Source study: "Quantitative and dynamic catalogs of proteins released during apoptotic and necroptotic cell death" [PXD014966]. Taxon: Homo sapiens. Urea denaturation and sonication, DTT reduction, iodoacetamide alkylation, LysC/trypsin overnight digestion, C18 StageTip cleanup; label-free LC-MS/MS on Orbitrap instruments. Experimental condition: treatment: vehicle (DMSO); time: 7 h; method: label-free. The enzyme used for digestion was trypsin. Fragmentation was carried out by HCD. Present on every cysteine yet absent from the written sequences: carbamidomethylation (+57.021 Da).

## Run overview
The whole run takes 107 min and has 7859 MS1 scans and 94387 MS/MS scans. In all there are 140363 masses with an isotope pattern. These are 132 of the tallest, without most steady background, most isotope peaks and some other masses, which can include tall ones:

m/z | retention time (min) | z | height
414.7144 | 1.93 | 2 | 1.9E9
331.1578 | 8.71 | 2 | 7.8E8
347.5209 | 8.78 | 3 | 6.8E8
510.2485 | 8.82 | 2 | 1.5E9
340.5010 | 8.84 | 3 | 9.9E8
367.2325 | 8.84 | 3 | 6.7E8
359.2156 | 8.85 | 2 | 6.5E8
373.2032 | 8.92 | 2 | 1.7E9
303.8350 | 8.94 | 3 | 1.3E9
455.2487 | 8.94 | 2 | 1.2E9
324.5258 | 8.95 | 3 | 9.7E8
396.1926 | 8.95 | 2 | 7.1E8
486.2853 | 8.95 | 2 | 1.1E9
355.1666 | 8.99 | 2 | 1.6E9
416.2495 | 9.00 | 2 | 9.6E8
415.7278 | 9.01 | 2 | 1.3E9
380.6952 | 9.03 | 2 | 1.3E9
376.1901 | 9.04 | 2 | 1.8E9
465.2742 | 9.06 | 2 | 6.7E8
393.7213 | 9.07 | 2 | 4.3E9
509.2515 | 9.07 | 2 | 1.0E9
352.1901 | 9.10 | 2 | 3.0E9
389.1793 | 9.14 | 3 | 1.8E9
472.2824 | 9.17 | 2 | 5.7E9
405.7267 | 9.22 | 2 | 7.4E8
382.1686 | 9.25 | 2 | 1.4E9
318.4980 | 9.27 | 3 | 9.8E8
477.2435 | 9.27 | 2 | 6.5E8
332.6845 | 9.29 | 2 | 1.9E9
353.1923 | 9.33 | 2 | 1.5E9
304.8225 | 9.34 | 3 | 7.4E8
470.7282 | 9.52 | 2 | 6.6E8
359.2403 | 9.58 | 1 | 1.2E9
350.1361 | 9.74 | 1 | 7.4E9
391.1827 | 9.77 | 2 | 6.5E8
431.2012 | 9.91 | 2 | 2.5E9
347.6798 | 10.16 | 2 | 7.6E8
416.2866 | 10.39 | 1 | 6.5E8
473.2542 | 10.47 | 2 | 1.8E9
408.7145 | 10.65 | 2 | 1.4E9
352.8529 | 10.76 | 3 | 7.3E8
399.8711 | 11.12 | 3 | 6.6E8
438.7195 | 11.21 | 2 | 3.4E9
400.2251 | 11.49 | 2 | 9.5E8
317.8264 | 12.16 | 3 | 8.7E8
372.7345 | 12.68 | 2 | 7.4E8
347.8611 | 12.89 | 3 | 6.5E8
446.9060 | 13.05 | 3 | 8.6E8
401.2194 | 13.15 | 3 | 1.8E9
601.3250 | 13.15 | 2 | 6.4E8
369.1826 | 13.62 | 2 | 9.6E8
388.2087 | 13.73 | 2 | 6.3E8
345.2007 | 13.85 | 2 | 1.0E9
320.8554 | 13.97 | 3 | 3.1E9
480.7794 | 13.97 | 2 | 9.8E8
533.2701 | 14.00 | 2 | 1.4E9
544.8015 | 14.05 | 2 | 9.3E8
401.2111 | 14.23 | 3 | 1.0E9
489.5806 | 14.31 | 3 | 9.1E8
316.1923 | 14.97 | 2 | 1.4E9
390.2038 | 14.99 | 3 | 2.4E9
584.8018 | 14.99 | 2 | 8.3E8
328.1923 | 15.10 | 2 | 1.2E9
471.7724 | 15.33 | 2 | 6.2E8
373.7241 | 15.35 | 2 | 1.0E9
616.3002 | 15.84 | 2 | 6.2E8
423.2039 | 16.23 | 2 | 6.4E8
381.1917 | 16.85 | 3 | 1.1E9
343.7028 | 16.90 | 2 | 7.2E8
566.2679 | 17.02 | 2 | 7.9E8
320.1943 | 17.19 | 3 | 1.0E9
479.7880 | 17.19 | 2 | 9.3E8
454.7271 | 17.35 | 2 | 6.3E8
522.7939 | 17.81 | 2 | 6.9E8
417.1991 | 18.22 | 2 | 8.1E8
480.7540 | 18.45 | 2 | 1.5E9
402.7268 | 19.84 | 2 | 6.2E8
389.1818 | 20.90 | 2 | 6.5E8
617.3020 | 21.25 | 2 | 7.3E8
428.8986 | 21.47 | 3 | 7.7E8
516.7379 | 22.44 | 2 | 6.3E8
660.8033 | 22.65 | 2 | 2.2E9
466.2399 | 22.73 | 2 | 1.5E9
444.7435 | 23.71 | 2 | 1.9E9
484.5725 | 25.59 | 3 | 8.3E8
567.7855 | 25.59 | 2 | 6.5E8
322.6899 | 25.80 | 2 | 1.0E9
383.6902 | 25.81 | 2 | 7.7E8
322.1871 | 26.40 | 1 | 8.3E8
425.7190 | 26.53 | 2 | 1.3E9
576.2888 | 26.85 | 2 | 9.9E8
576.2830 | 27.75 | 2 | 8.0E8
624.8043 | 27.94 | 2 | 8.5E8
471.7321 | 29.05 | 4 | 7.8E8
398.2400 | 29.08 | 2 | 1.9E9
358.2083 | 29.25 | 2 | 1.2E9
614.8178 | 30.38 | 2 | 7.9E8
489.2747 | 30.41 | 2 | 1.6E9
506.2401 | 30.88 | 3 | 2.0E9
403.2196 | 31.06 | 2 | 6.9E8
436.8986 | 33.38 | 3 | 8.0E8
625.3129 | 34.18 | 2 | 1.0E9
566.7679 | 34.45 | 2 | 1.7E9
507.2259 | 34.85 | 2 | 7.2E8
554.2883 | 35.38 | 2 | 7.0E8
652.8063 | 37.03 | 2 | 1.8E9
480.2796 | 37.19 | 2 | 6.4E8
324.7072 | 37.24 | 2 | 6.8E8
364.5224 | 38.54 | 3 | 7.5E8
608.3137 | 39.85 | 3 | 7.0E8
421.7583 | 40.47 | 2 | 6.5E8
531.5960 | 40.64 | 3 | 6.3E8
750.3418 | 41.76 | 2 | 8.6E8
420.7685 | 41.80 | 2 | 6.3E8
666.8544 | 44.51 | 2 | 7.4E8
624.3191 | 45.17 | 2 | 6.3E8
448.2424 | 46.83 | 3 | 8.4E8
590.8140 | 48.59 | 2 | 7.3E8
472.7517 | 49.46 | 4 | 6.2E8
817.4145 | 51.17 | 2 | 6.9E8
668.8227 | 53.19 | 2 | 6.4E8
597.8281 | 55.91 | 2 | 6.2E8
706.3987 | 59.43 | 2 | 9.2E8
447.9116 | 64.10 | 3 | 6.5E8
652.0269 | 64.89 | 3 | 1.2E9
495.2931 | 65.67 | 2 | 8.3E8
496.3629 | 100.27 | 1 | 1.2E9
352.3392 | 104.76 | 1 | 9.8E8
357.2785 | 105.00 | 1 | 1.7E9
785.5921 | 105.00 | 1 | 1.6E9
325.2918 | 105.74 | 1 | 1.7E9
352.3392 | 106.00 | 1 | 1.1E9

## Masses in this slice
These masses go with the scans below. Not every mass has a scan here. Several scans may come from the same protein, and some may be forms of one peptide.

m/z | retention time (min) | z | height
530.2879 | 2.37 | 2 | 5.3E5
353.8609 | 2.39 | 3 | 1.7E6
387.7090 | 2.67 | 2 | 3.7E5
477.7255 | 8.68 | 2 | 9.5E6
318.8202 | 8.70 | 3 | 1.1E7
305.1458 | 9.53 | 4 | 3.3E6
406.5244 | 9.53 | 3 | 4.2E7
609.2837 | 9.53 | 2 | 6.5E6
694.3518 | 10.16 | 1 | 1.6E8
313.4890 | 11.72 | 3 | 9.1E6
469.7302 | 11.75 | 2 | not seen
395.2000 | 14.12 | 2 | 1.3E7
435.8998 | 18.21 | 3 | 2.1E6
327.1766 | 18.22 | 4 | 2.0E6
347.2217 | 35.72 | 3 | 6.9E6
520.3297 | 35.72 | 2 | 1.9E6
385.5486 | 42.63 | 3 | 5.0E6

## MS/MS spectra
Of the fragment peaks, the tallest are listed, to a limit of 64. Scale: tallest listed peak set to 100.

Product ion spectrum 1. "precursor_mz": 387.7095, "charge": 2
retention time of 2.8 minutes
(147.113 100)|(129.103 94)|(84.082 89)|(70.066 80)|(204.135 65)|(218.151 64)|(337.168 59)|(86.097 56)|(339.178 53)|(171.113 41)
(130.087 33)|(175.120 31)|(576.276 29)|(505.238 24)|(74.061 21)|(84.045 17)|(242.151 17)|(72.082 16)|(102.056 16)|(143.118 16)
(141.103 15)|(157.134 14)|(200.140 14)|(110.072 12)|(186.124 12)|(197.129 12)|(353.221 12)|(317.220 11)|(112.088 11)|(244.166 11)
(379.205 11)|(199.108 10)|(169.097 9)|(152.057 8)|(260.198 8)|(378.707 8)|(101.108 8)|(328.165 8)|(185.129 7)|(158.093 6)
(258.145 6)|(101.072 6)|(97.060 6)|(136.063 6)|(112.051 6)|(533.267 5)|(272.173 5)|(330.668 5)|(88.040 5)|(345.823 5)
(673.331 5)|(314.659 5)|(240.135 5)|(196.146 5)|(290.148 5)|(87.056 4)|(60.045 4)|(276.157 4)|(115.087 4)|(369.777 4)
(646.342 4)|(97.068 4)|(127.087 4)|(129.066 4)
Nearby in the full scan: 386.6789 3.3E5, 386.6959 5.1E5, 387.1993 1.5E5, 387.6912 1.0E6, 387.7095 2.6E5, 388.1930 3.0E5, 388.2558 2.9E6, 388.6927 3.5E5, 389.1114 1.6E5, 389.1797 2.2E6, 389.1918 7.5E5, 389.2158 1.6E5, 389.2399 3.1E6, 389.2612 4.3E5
Labelled peaks: {"imm. T": 74.061, "imm. E-H2O": 84.045, "imm. L/I": 86.097, "a1": 101.072, "imm. E": 102.056, "imm. R-NH3": 112.088, "y1-NH3": 158.093, "y1": 175.120, "b2": 242.151, "prec-H2O++": 378.707, "y5": 533.267, "y6": 646.342}
Top hit: QLTGAER
Probability: 55%
From: Carboxyl-terminal PDZ ligand of neuronal nitric oxide synthase protein (NOS1AP, O75052), if the peptide is right

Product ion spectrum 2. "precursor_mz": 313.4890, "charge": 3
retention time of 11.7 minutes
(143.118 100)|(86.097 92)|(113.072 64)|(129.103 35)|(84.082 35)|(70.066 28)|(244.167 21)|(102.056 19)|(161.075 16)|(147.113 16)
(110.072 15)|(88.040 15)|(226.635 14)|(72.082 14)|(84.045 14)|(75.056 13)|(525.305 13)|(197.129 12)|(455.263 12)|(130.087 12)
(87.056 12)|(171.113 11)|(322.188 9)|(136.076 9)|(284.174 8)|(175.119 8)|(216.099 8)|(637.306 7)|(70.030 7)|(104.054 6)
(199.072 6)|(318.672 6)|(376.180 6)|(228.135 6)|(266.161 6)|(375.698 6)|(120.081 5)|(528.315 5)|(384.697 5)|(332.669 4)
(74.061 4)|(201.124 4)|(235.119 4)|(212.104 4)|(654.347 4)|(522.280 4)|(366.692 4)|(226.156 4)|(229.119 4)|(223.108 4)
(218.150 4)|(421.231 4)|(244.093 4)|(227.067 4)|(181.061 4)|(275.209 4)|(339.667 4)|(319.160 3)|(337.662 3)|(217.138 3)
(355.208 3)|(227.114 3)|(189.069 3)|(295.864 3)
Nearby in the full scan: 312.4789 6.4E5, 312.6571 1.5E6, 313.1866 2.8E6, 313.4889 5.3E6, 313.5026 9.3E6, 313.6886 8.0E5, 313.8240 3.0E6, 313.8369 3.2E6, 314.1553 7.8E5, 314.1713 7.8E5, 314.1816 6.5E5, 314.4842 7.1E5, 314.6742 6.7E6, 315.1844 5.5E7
Labelled peaks: {"y1++": 74.061, "imm. K-NH3": 84.082, "imm. L/I": 86.097, "imm. D": 88.040, "imm. M": 104.054, "imm. H": 110.072, "y1-H2O": 129.103, "y1-NH3": 130.087, "y1": 147.113, "a2": 161.075, "b2": 189.069, "y2-H2O": 266.161, "y2": 284.174, "y5++": 319.160, "y6-H2O++": 366.692, "y6++": 375.698, "y3": 421.231, "y4": 522.280, "y5": 637.306}
Top hit: GMLDTHHK
Probability: 99%
From: Eukaryotic translation initiation factor 5 (EIF5, P55010)

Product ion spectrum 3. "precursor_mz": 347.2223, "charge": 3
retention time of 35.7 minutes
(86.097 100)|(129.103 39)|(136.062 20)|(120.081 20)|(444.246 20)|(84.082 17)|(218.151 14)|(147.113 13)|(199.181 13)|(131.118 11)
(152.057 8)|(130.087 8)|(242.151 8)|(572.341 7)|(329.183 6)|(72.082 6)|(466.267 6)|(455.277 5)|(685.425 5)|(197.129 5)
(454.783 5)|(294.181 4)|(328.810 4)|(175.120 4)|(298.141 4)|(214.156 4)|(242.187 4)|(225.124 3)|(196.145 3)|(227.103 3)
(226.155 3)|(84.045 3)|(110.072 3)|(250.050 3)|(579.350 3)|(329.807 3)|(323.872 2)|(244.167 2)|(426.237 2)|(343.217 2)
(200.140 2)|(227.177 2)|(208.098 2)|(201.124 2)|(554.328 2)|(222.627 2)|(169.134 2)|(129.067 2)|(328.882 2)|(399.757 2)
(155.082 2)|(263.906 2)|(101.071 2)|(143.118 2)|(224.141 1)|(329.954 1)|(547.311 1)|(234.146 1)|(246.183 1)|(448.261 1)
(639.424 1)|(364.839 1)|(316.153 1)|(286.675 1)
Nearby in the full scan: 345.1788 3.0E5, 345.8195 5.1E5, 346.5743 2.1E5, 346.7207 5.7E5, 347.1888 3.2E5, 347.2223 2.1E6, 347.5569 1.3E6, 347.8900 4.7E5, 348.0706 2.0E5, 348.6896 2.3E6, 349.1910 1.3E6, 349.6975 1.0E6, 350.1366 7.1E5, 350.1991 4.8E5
Labelled peaks: {"imm. E-H2O": 84.045, "imm. K-NH3": 84.082, "imm. L/I": 86.097, "imm. Q": 101.071, "y1-H2O": 129.103, "y1-NH3": 130.087, "y1": 147.113, "internal IL-CO": 199.181, "y2-H2O": 200.140, "y2-NH3": 201.124, "a2": 214.156, "y2": 218.151, "y4++": 222.627, "b2-H2O": 224.141, "b2-NH3": 225.124, "internal KP": 226.155, "internal PE": 227.103, "internal IL": 227.177, "b2": 242.151, "internal LK": 242.187, "y5++": 286.675, "internal PEA": 298.141, "y3-H2O": 329.183, "y6++": 343.217, "y7++": 399.757, "y4-H2O": 426.237, "y4": 444.246, "y8-H2O++": 454.783, "y8-NH3++": 455.277, "y5-H2O": 554.328, "y5": 572.341, "y6": 685.425}
Top hit: LQILKPEAK
Probability: 99%
From: Dual specificity protein phosphatase 12 (DUSP12, Q9UNI6)

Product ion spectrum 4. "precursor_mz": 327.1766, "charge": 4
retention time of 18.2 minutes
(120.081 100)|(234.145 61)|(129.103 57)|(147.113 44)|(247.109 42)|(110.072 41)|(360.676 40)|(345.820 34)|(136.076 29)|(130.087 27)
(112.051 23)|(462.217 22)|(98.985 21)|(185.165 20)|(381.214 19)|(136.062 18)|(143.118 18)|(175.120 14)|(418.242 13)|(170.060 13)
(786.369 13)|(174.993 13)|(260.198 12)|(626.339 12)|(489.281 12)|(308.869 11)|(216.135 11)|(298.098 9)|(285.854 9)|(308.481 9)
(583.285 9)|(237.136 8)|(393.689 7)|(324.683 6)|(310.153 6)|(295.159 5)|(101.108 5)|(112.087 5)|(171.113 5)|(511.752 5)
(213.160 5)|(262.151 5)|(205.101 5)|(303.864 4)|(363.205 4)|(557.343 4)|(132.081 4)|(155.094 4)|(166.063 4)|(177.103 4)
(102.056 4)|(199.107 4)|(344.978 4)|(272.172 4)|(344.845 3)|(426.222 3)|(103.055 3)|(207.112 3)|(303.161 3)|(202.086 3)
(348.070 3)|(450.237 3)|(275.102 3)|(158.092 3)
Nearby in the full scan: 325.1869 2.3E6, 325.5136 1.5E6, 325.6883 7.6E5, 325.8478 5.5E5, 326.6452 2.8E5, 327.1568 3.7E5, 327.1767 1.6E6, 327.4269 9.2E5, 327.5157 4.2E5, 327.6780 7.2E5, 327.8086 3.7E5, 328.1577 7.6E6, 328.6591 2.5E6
Labelled peaks: {"imm. H": 110.072, "imm. R-NH3": 112.087, "a2": 143.118, "y1-NH3": 158.092, "b2": 171.113, "y1": 175.120, "y2": 262.151, "y8+++": 308.481, "y7++": 393.689, "y4": 418.242, "y8++": 462.217, "y5": 489.281, "y9++": 511.752, "y6": 626.339, "y7": 786.369}
Top hit: AVLVHCHAGVSR
Probability: 99%
From: Dual specificity protein phosphatase 12 (DUSP12, Q9UNI6)

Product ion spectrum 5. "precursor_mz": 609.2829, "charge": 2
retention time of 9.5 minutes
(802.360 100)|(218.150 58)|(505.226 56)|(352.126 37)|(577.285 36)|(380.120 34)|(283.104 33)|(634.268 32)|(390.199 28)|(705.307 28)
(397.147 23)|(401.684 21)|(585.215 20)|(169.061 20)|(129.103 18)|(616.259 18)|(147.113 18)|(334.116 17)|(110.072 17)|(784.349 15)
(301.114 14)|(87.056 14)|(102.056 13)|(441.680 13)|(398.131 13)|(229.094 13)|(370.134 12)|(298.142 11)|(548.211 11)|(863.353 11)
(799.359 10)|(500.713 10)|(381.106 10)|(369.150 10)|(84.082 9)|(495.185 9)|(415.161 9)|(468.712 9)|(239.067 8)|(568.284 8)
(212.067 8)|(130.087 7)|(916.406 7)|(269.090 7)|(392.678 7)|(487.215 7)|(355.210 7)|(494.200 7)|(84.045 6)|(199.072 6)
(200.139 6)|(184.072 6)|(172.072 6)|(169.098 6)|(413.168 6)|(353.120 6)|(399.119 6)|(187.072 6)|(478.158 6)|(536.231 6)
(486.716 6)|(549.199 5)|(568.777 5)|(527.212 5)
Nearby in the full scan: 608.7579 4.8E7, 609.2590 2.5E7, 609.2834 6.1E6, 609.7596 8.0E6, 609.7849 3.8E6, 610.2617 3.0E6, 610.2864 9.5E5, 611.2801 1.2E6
Labelled peaks: {"imm. E-H2O": 84.045, "imm. K-NH3": 84.082, "imm. E": 102.056, "imm. H": 110.072, "y1-H2O": 129.103, "y1-NH3": 130.087, "y1": 147.113, "y2-H2O": 200.139, "y2": 218.150, "y3": 355.210, "b8++": 500.713, "b9++": 536.231, "b4": 548.211, "prec-CH4SO++": 577.285, "b7-CH4SO": 799.359, "b7": 863.353}
Top hit: RM(+15.99)DEISDHAK
Probability: 90%
From: Eukaryotic translation initiation factor 5 (EIF5, P55010)

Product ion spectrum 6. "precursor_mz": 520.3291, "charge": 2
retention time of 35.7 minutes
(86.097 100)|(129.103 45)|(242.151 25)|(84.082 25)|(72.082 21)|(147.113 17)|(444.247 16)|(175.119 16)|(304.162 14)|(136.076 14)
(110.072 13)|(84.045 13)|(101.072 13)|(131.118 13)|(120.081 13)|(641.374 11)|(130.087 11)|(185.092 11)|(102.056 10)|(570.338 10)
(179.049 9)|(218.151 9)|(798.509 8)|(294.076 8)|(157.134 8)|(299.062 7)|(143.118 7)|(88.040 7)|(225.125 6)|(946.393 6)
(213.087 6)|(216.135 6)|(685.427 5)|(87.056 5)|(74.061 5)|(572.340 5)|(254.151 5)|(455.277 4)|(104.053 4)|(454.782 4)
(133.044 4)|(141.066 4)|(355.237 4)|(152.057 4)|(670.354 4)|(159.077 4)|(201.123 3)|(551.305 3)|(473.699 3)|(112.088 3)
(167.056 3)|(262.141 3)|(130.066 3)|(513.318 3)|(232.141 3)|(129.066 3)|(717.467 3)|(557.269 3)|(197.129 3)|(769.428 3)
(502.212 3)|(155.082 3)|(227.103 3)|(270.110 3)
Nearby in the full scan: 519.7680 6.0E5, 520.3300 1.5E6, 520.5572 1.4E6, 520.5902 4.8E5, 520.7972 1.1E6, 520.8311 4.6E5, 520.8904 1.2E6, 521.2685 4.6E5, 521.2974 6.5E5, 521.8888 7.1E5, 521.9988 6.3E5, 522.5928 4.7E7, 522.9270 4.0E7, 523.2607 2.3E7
The same neutral mass as scan 3, at another charge and at about the same time. The peaks in common include scan 3's b2, y1, y2, y4, y5 and y6.
Labelled peaks: {"imm. E-H2O": 84.045, "imm. K-NH3": 84.082, "imm. L/I": 86.097, "imm. Q": 101.072, "imm. E": 102.056, "y1-H2O": 129.103, "y1-NH3": 130.087, "y1": 147.113, "y2-NH3": 201.123, "y2": 218.151, "b2-NH3": 225.125, "b2": 242.151, "b3": 355.237, "y4": 444.247, "y8-H2O++": 454.782, "y8-NH3++": 455.277, "y5": 572.340, "y6": 685.427, "y7": 798.509}
Top hit: LQILKPEAK
Probability: 99%
From: Dual specificity protein phosphatase 12 (DUSP12, Q9UNI6)

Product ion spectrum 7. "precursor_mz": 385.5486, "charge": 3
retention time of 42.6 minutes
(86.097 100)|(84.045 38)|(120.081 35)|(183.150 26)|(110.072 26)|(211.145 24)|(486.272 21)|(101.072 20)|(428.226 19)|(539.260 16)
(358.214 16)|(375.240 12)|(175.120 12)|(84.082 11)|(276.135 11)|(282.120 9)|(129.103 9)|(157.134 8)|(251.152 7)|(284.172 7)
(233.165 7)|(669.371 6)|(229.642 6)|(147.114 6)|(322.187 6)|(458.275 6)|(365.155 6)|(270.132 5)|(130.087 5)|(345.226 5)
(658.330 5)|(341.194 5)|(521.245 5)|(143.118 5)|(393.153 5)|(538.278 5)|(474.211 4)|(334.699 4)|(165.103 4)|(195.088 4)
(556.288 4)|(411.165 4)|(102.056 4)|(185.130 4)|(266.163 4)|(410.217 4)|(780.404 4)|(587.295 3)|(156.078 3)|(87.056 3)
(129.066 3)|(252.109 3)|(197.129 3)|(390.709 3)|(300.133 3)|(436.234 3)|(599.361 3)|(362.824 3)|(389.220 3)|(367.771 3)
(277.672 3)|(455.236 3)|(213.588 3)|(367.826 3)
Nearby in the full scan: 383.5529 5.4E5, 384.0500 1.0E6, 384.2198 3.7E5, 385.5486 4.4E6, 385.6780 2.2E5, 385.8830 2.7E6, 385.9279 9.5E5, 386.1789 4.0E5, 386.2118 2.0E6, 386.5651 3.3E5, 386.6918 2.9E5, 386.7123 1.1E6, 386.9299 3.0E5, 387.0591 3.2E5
Labelled peaks: {"imm. Q-NH3": 84.045, "imm. K-NH3": 84.082, "imm. L/I": 86.097, "imm. Q": 101.072, "imm. H": 110.072, "imm. F": 120.081, "y1-H2O": 129.103, "y1-NH3": 130.087, "y1": 147.114, "a2": 183.150, "internal GH": 195.088, "b2": 211.145, "y2-H2O": 266.163, "y5-NH3++": 270.132, "internal FQ": 276.135, "internal SGH": 282.120, "y2": 284.172, "y3": 341.194, "b3": 358.214, "internal LFQ": 389.220, "y7-NH3++": 390.709, "y4-H2O": 410.217, "y4": 428.226, "a4": 458.275, "b4": 486.272, "y5-H2O": 538.278, "y5-NH3": 539.260, "y5": 556.288, "b5": 599.361, "y6": 669.371, "y7-NH3": 780.404}
Top hit: PLFQLQSGHK
Probability: 99%
From: Conserved oligomeric Golgi complex subunit 2 (COG2, Q14746)

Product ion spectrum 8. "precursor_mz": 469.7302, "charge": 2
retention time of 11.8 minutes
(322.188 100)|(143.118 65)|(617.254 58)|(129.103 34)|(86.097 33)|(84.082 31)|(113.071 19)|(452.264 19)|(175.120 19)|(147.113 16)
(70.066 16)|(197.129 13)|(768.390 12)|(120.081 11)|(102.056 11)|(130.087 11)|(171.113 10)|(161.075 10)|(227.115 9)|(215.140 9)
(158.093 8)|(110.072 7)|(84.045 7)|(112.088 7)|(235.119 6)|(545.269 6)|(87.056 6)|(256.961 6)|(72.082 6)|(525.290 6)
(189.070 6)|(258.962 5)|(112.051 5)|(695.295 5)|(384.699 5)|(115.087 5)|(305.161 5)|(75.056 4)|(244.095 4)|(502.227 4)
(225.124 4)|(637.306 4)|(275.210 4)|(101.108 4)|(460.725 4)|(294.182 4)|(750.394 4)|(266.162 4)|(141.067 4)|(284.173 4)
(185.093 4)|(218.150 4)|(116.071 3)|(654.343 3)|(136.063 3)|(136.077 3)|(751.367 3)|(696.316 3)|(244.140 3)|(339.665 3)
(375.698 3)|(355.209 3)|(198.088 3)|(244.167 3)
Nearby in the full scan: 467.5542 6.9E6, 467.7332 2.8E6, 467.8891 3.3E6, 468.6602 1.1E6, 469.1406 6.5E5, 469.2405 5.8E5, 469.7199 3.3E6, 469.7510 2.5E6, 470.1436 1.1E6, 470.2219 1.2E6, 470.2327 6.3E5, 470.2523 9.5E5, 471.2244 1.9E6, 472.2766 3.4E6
The same neutral mass as scan 2, at another charge and at about the same time. Shared peaks include scan 2's b2, y1, y2, y5 and y6++.
Labelled peaks: {"imm. K-NH3": 84.082, "imm. L/I": 86.097, "imm. K": 101.108, "imm. H": 110.072, "y1-H2O": 129.103, "y1-NH3": 130.087, "y1": 147.113, "a2": 161.075, "b2": 189.070, "y2-H2O": 266.162, "y2": 284.173, "y6++": 375.698, "prec-H2O++": 460.725, "y5": 637.306, "y6": 750.394}
Top hit: GMLDTHHK
Probability: 90%
From: Eukaryotic translation initiation factor 5 (EIF5, P55010)

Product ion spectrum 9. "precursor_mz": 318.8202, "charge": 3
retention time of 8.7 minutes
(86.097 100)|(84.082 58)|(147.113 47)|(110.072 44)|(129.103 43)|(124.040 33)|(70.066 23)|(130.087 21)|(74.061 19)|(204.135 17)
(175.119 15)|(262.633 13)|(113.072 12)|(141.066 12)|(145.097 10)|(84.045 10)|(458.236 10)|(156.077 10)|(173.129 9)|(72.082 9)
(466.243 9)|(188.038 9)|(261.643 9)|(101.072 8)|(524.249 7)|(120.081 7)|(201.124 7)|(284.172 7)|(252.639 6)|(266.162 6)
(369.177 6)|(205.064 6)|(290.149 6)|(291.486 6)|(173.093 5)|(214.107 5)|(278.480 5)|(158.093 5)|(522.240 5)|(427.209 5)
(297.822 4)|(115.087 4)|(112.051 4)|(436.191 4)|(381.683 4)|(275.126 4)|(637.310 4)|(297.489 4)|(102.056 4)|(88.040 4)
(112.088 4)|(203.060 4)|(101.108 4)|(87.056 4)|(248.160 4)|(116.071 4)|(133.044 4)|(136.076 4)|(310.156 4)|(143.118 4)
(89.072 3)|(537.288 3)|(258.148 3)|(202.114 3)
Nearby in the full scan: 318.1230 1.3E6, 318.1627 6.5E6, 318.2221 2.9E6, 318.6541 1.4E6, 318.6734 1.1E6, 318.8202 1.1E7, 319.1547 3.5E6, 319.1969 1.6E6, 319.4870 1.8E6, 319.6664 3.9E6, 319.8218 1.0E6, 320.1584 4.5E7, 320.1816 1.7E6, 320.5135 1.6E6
Relative to scan 8, this peptide measures about 15.99 Da heavier. Shared peaks include that scan's y1, y2 and y5. Shifted by that mass: that scan's b2 to 205.064.
Labelled peaks: {"y1++": 74.061, "imm. K-NH3": 84.082, "imm. L/I": 86.097, "imm. D": 88.040, "imm. K": 101.108, "imm. H": 110.072, "y1-H2O": 129.103, "y1-NH3": 130.087, "b2-CH4SO": 141.066, "y1": 147.113, "b2": 205.064, "y4-H2O++": 252.639, "y4++": 261.643, "y2-H2O": 266.162, "y2": 284.172, "a3": 290.149, "prec-CH4SO+++": 297.489, "prec-CH4SO+++ isotope": 297.822, "y5-H2O++": 310.156, "b4-CH4SO": 369.177, "y5": 637.310}
Top hit: GM(+15.99)LDTHHK
Probability: 99%
From: Eukaryotic translation initiation factor 5 (EIF5, P55010)

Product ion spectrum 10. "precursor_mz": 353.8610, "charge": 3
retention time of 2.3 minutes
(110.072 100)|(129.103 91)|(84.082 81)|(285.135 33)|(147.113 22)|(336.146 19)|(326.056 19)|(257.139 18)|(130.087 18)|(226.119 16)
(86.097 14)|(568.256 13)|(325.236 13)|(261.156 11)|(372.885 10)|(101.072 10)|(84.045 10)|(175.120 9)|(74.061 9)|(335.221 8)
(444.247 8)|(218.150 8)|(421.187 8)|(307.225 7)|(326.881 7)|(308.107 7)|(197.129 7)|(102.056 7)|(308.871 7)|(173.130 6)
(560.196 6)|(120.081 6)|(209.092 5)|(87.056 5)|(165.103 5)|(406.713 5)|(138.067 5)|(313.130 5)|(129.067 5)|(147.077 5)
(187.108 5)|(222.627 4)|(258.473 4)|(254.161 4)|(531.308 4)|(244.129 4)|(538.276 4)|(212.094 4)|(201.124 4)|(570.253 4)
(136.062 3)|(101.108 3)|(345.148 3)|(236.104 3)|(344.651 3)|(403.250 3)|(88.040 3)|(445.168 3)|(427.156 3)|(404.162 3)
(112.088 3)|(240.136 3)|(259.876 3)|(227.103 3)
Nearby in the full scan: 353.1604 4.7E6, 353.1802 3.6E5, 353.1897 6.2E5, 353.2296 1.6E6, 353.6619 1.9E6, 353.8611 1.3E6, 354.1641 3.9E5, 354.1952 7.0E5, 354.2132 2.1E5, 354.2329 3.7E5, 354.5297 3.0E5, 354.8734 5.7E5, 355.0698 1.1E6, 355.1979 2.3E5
Labelled peaks: {"y1++": 74.061, "imm. E-H2O": 84.045, "imm. K-NH3": 84.082, "imm. K": 101.108, "imm. E": 102.056, "y1-H2O": 129.103, "y1-NH3": 130.087, "y1": 147.113, "y2-NH3": 201.124, "y2": 218.150, "y4++": 222.627, "y7-H2O++": 406.713, "y4": 444.247}
Top hit: TKEEKPEAK
Probability: 90%
From: Histone deacetylase 1 (HDAC1, Q13547)

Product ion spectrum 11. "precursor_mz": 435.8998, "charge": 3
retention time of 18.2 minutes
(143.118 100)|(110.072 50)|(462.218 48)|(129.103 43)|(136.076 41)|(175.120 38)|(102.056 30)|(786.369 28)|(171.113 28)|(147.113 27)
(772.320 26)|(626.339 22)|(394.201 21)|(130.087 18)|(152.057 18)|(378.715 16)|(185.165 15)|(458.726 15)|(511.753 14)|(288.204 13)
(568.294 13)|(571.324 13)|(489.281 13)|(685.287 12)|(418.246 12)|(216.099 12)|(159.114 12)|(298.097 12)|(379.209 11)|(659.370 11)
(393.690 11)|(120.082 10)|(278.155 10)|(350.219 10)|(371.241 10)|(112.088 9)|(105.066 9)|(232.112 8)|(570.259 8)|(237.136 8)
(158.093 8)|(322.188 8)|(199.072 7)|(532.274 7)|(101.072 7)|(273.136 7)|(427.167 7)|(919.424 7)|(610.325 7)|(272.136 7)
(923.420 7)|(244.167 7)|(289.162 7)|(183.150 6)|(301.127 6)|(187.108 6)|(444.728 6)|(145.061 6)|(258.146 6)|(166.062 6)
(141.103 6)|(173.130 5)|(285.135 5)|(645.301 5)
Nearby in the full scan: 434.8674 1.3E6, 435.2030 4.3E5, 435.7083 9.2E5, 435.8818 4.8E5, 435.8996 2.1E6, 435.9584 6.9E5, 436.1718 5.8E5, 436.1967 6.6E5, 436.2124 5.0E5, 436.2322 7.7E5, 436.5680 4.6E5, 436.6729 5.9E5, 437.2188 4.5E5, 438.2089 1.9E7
Same neutral mass as scan 4, in a different charge state and at about the same time. The peaks in common include scan 4's y1, y4, y5, y6, y7, y7++, y8++ and y9++.
Labelled peaks: {"imm. H": 110.072, "imm. R-NH3": 112.088, "a2": 143.118, "y1-NH3": 158.093, "internal VS-CO": 159.114, "b2": 171.113, "y1": 175.120, "internal VS": 187.108, "internal VH": 237.136, "internal HC": 298.097, "internal LVH": 350.219, "y7++": 393.690, "y4": 418.246, "b8++": 444.728, "y8++": 462.218, "y5": 489.281, "y9++": 511.753, "y10++": 568.294, "y6": 626.339, "y7": 786.369, "y8": 923.420}
Top hit: AVLVHCHAGVSR
Probability: 99%
From: Dual specificity protein phosphatase 12 (DUSP12, Q9UNI6)

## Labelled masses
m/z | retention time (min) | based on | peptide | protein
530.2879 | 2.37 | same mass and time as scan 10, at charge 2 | TKEEKPEAK | HDAC1
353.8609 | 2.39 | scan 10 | TKEEKPEAK | HDAC1
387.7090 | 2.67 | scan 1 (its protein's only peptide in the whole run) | QLTGAER (uncertain) | NOS1AP, if the peptide is right (rests on one peptide)
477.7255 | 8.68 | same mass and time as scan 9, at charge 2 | GM(+15.99)LDTHHK | EIF5
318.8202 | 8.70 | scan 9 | GM(+15.99)LDTHHK | EIF5
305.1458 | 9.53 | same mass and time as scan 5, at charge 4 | RM(+15.99)DEISDHAK | EIF5
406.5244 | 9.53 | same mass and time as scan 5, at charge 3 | RM(+15.99)DEISDHAK | EIF5
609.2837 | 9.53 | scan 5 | RM(+15.99)DEISDHAK | EIF5
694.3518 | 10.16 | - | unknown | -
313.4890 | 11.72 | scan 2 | GMLDTHHK | EIF5
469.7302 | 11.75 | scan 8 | GMLDTHHK | EIF5
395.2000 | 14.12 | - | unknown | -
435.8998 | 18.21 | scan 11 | AVLVHCHAGVSR | DUSP12
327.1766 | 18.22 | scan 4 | AVLVHCHAGVSR | DUSP12
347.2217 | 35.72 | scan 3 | LQILKPEAK | DUSP12
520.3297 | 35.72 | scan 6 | LQILKPEAK | DUSP12
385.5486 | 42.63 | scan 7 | PLFQLQSGHK | COG2

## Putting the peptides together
- Scans 2, 5, 8 and 9: 2 peptides of Eukaryotic translation initiation factor 5 (EIF5, P55010). These scans cover residues 129-136 and 215-224 of its 431 residues.
- Scans 3, 4, 6 and 11: 2 peptides of Dual specificity protein phosphatase 12 (DUSP12, Q9UNI6). These scans cover residues 110-121 and 145-153 of its 340 residues.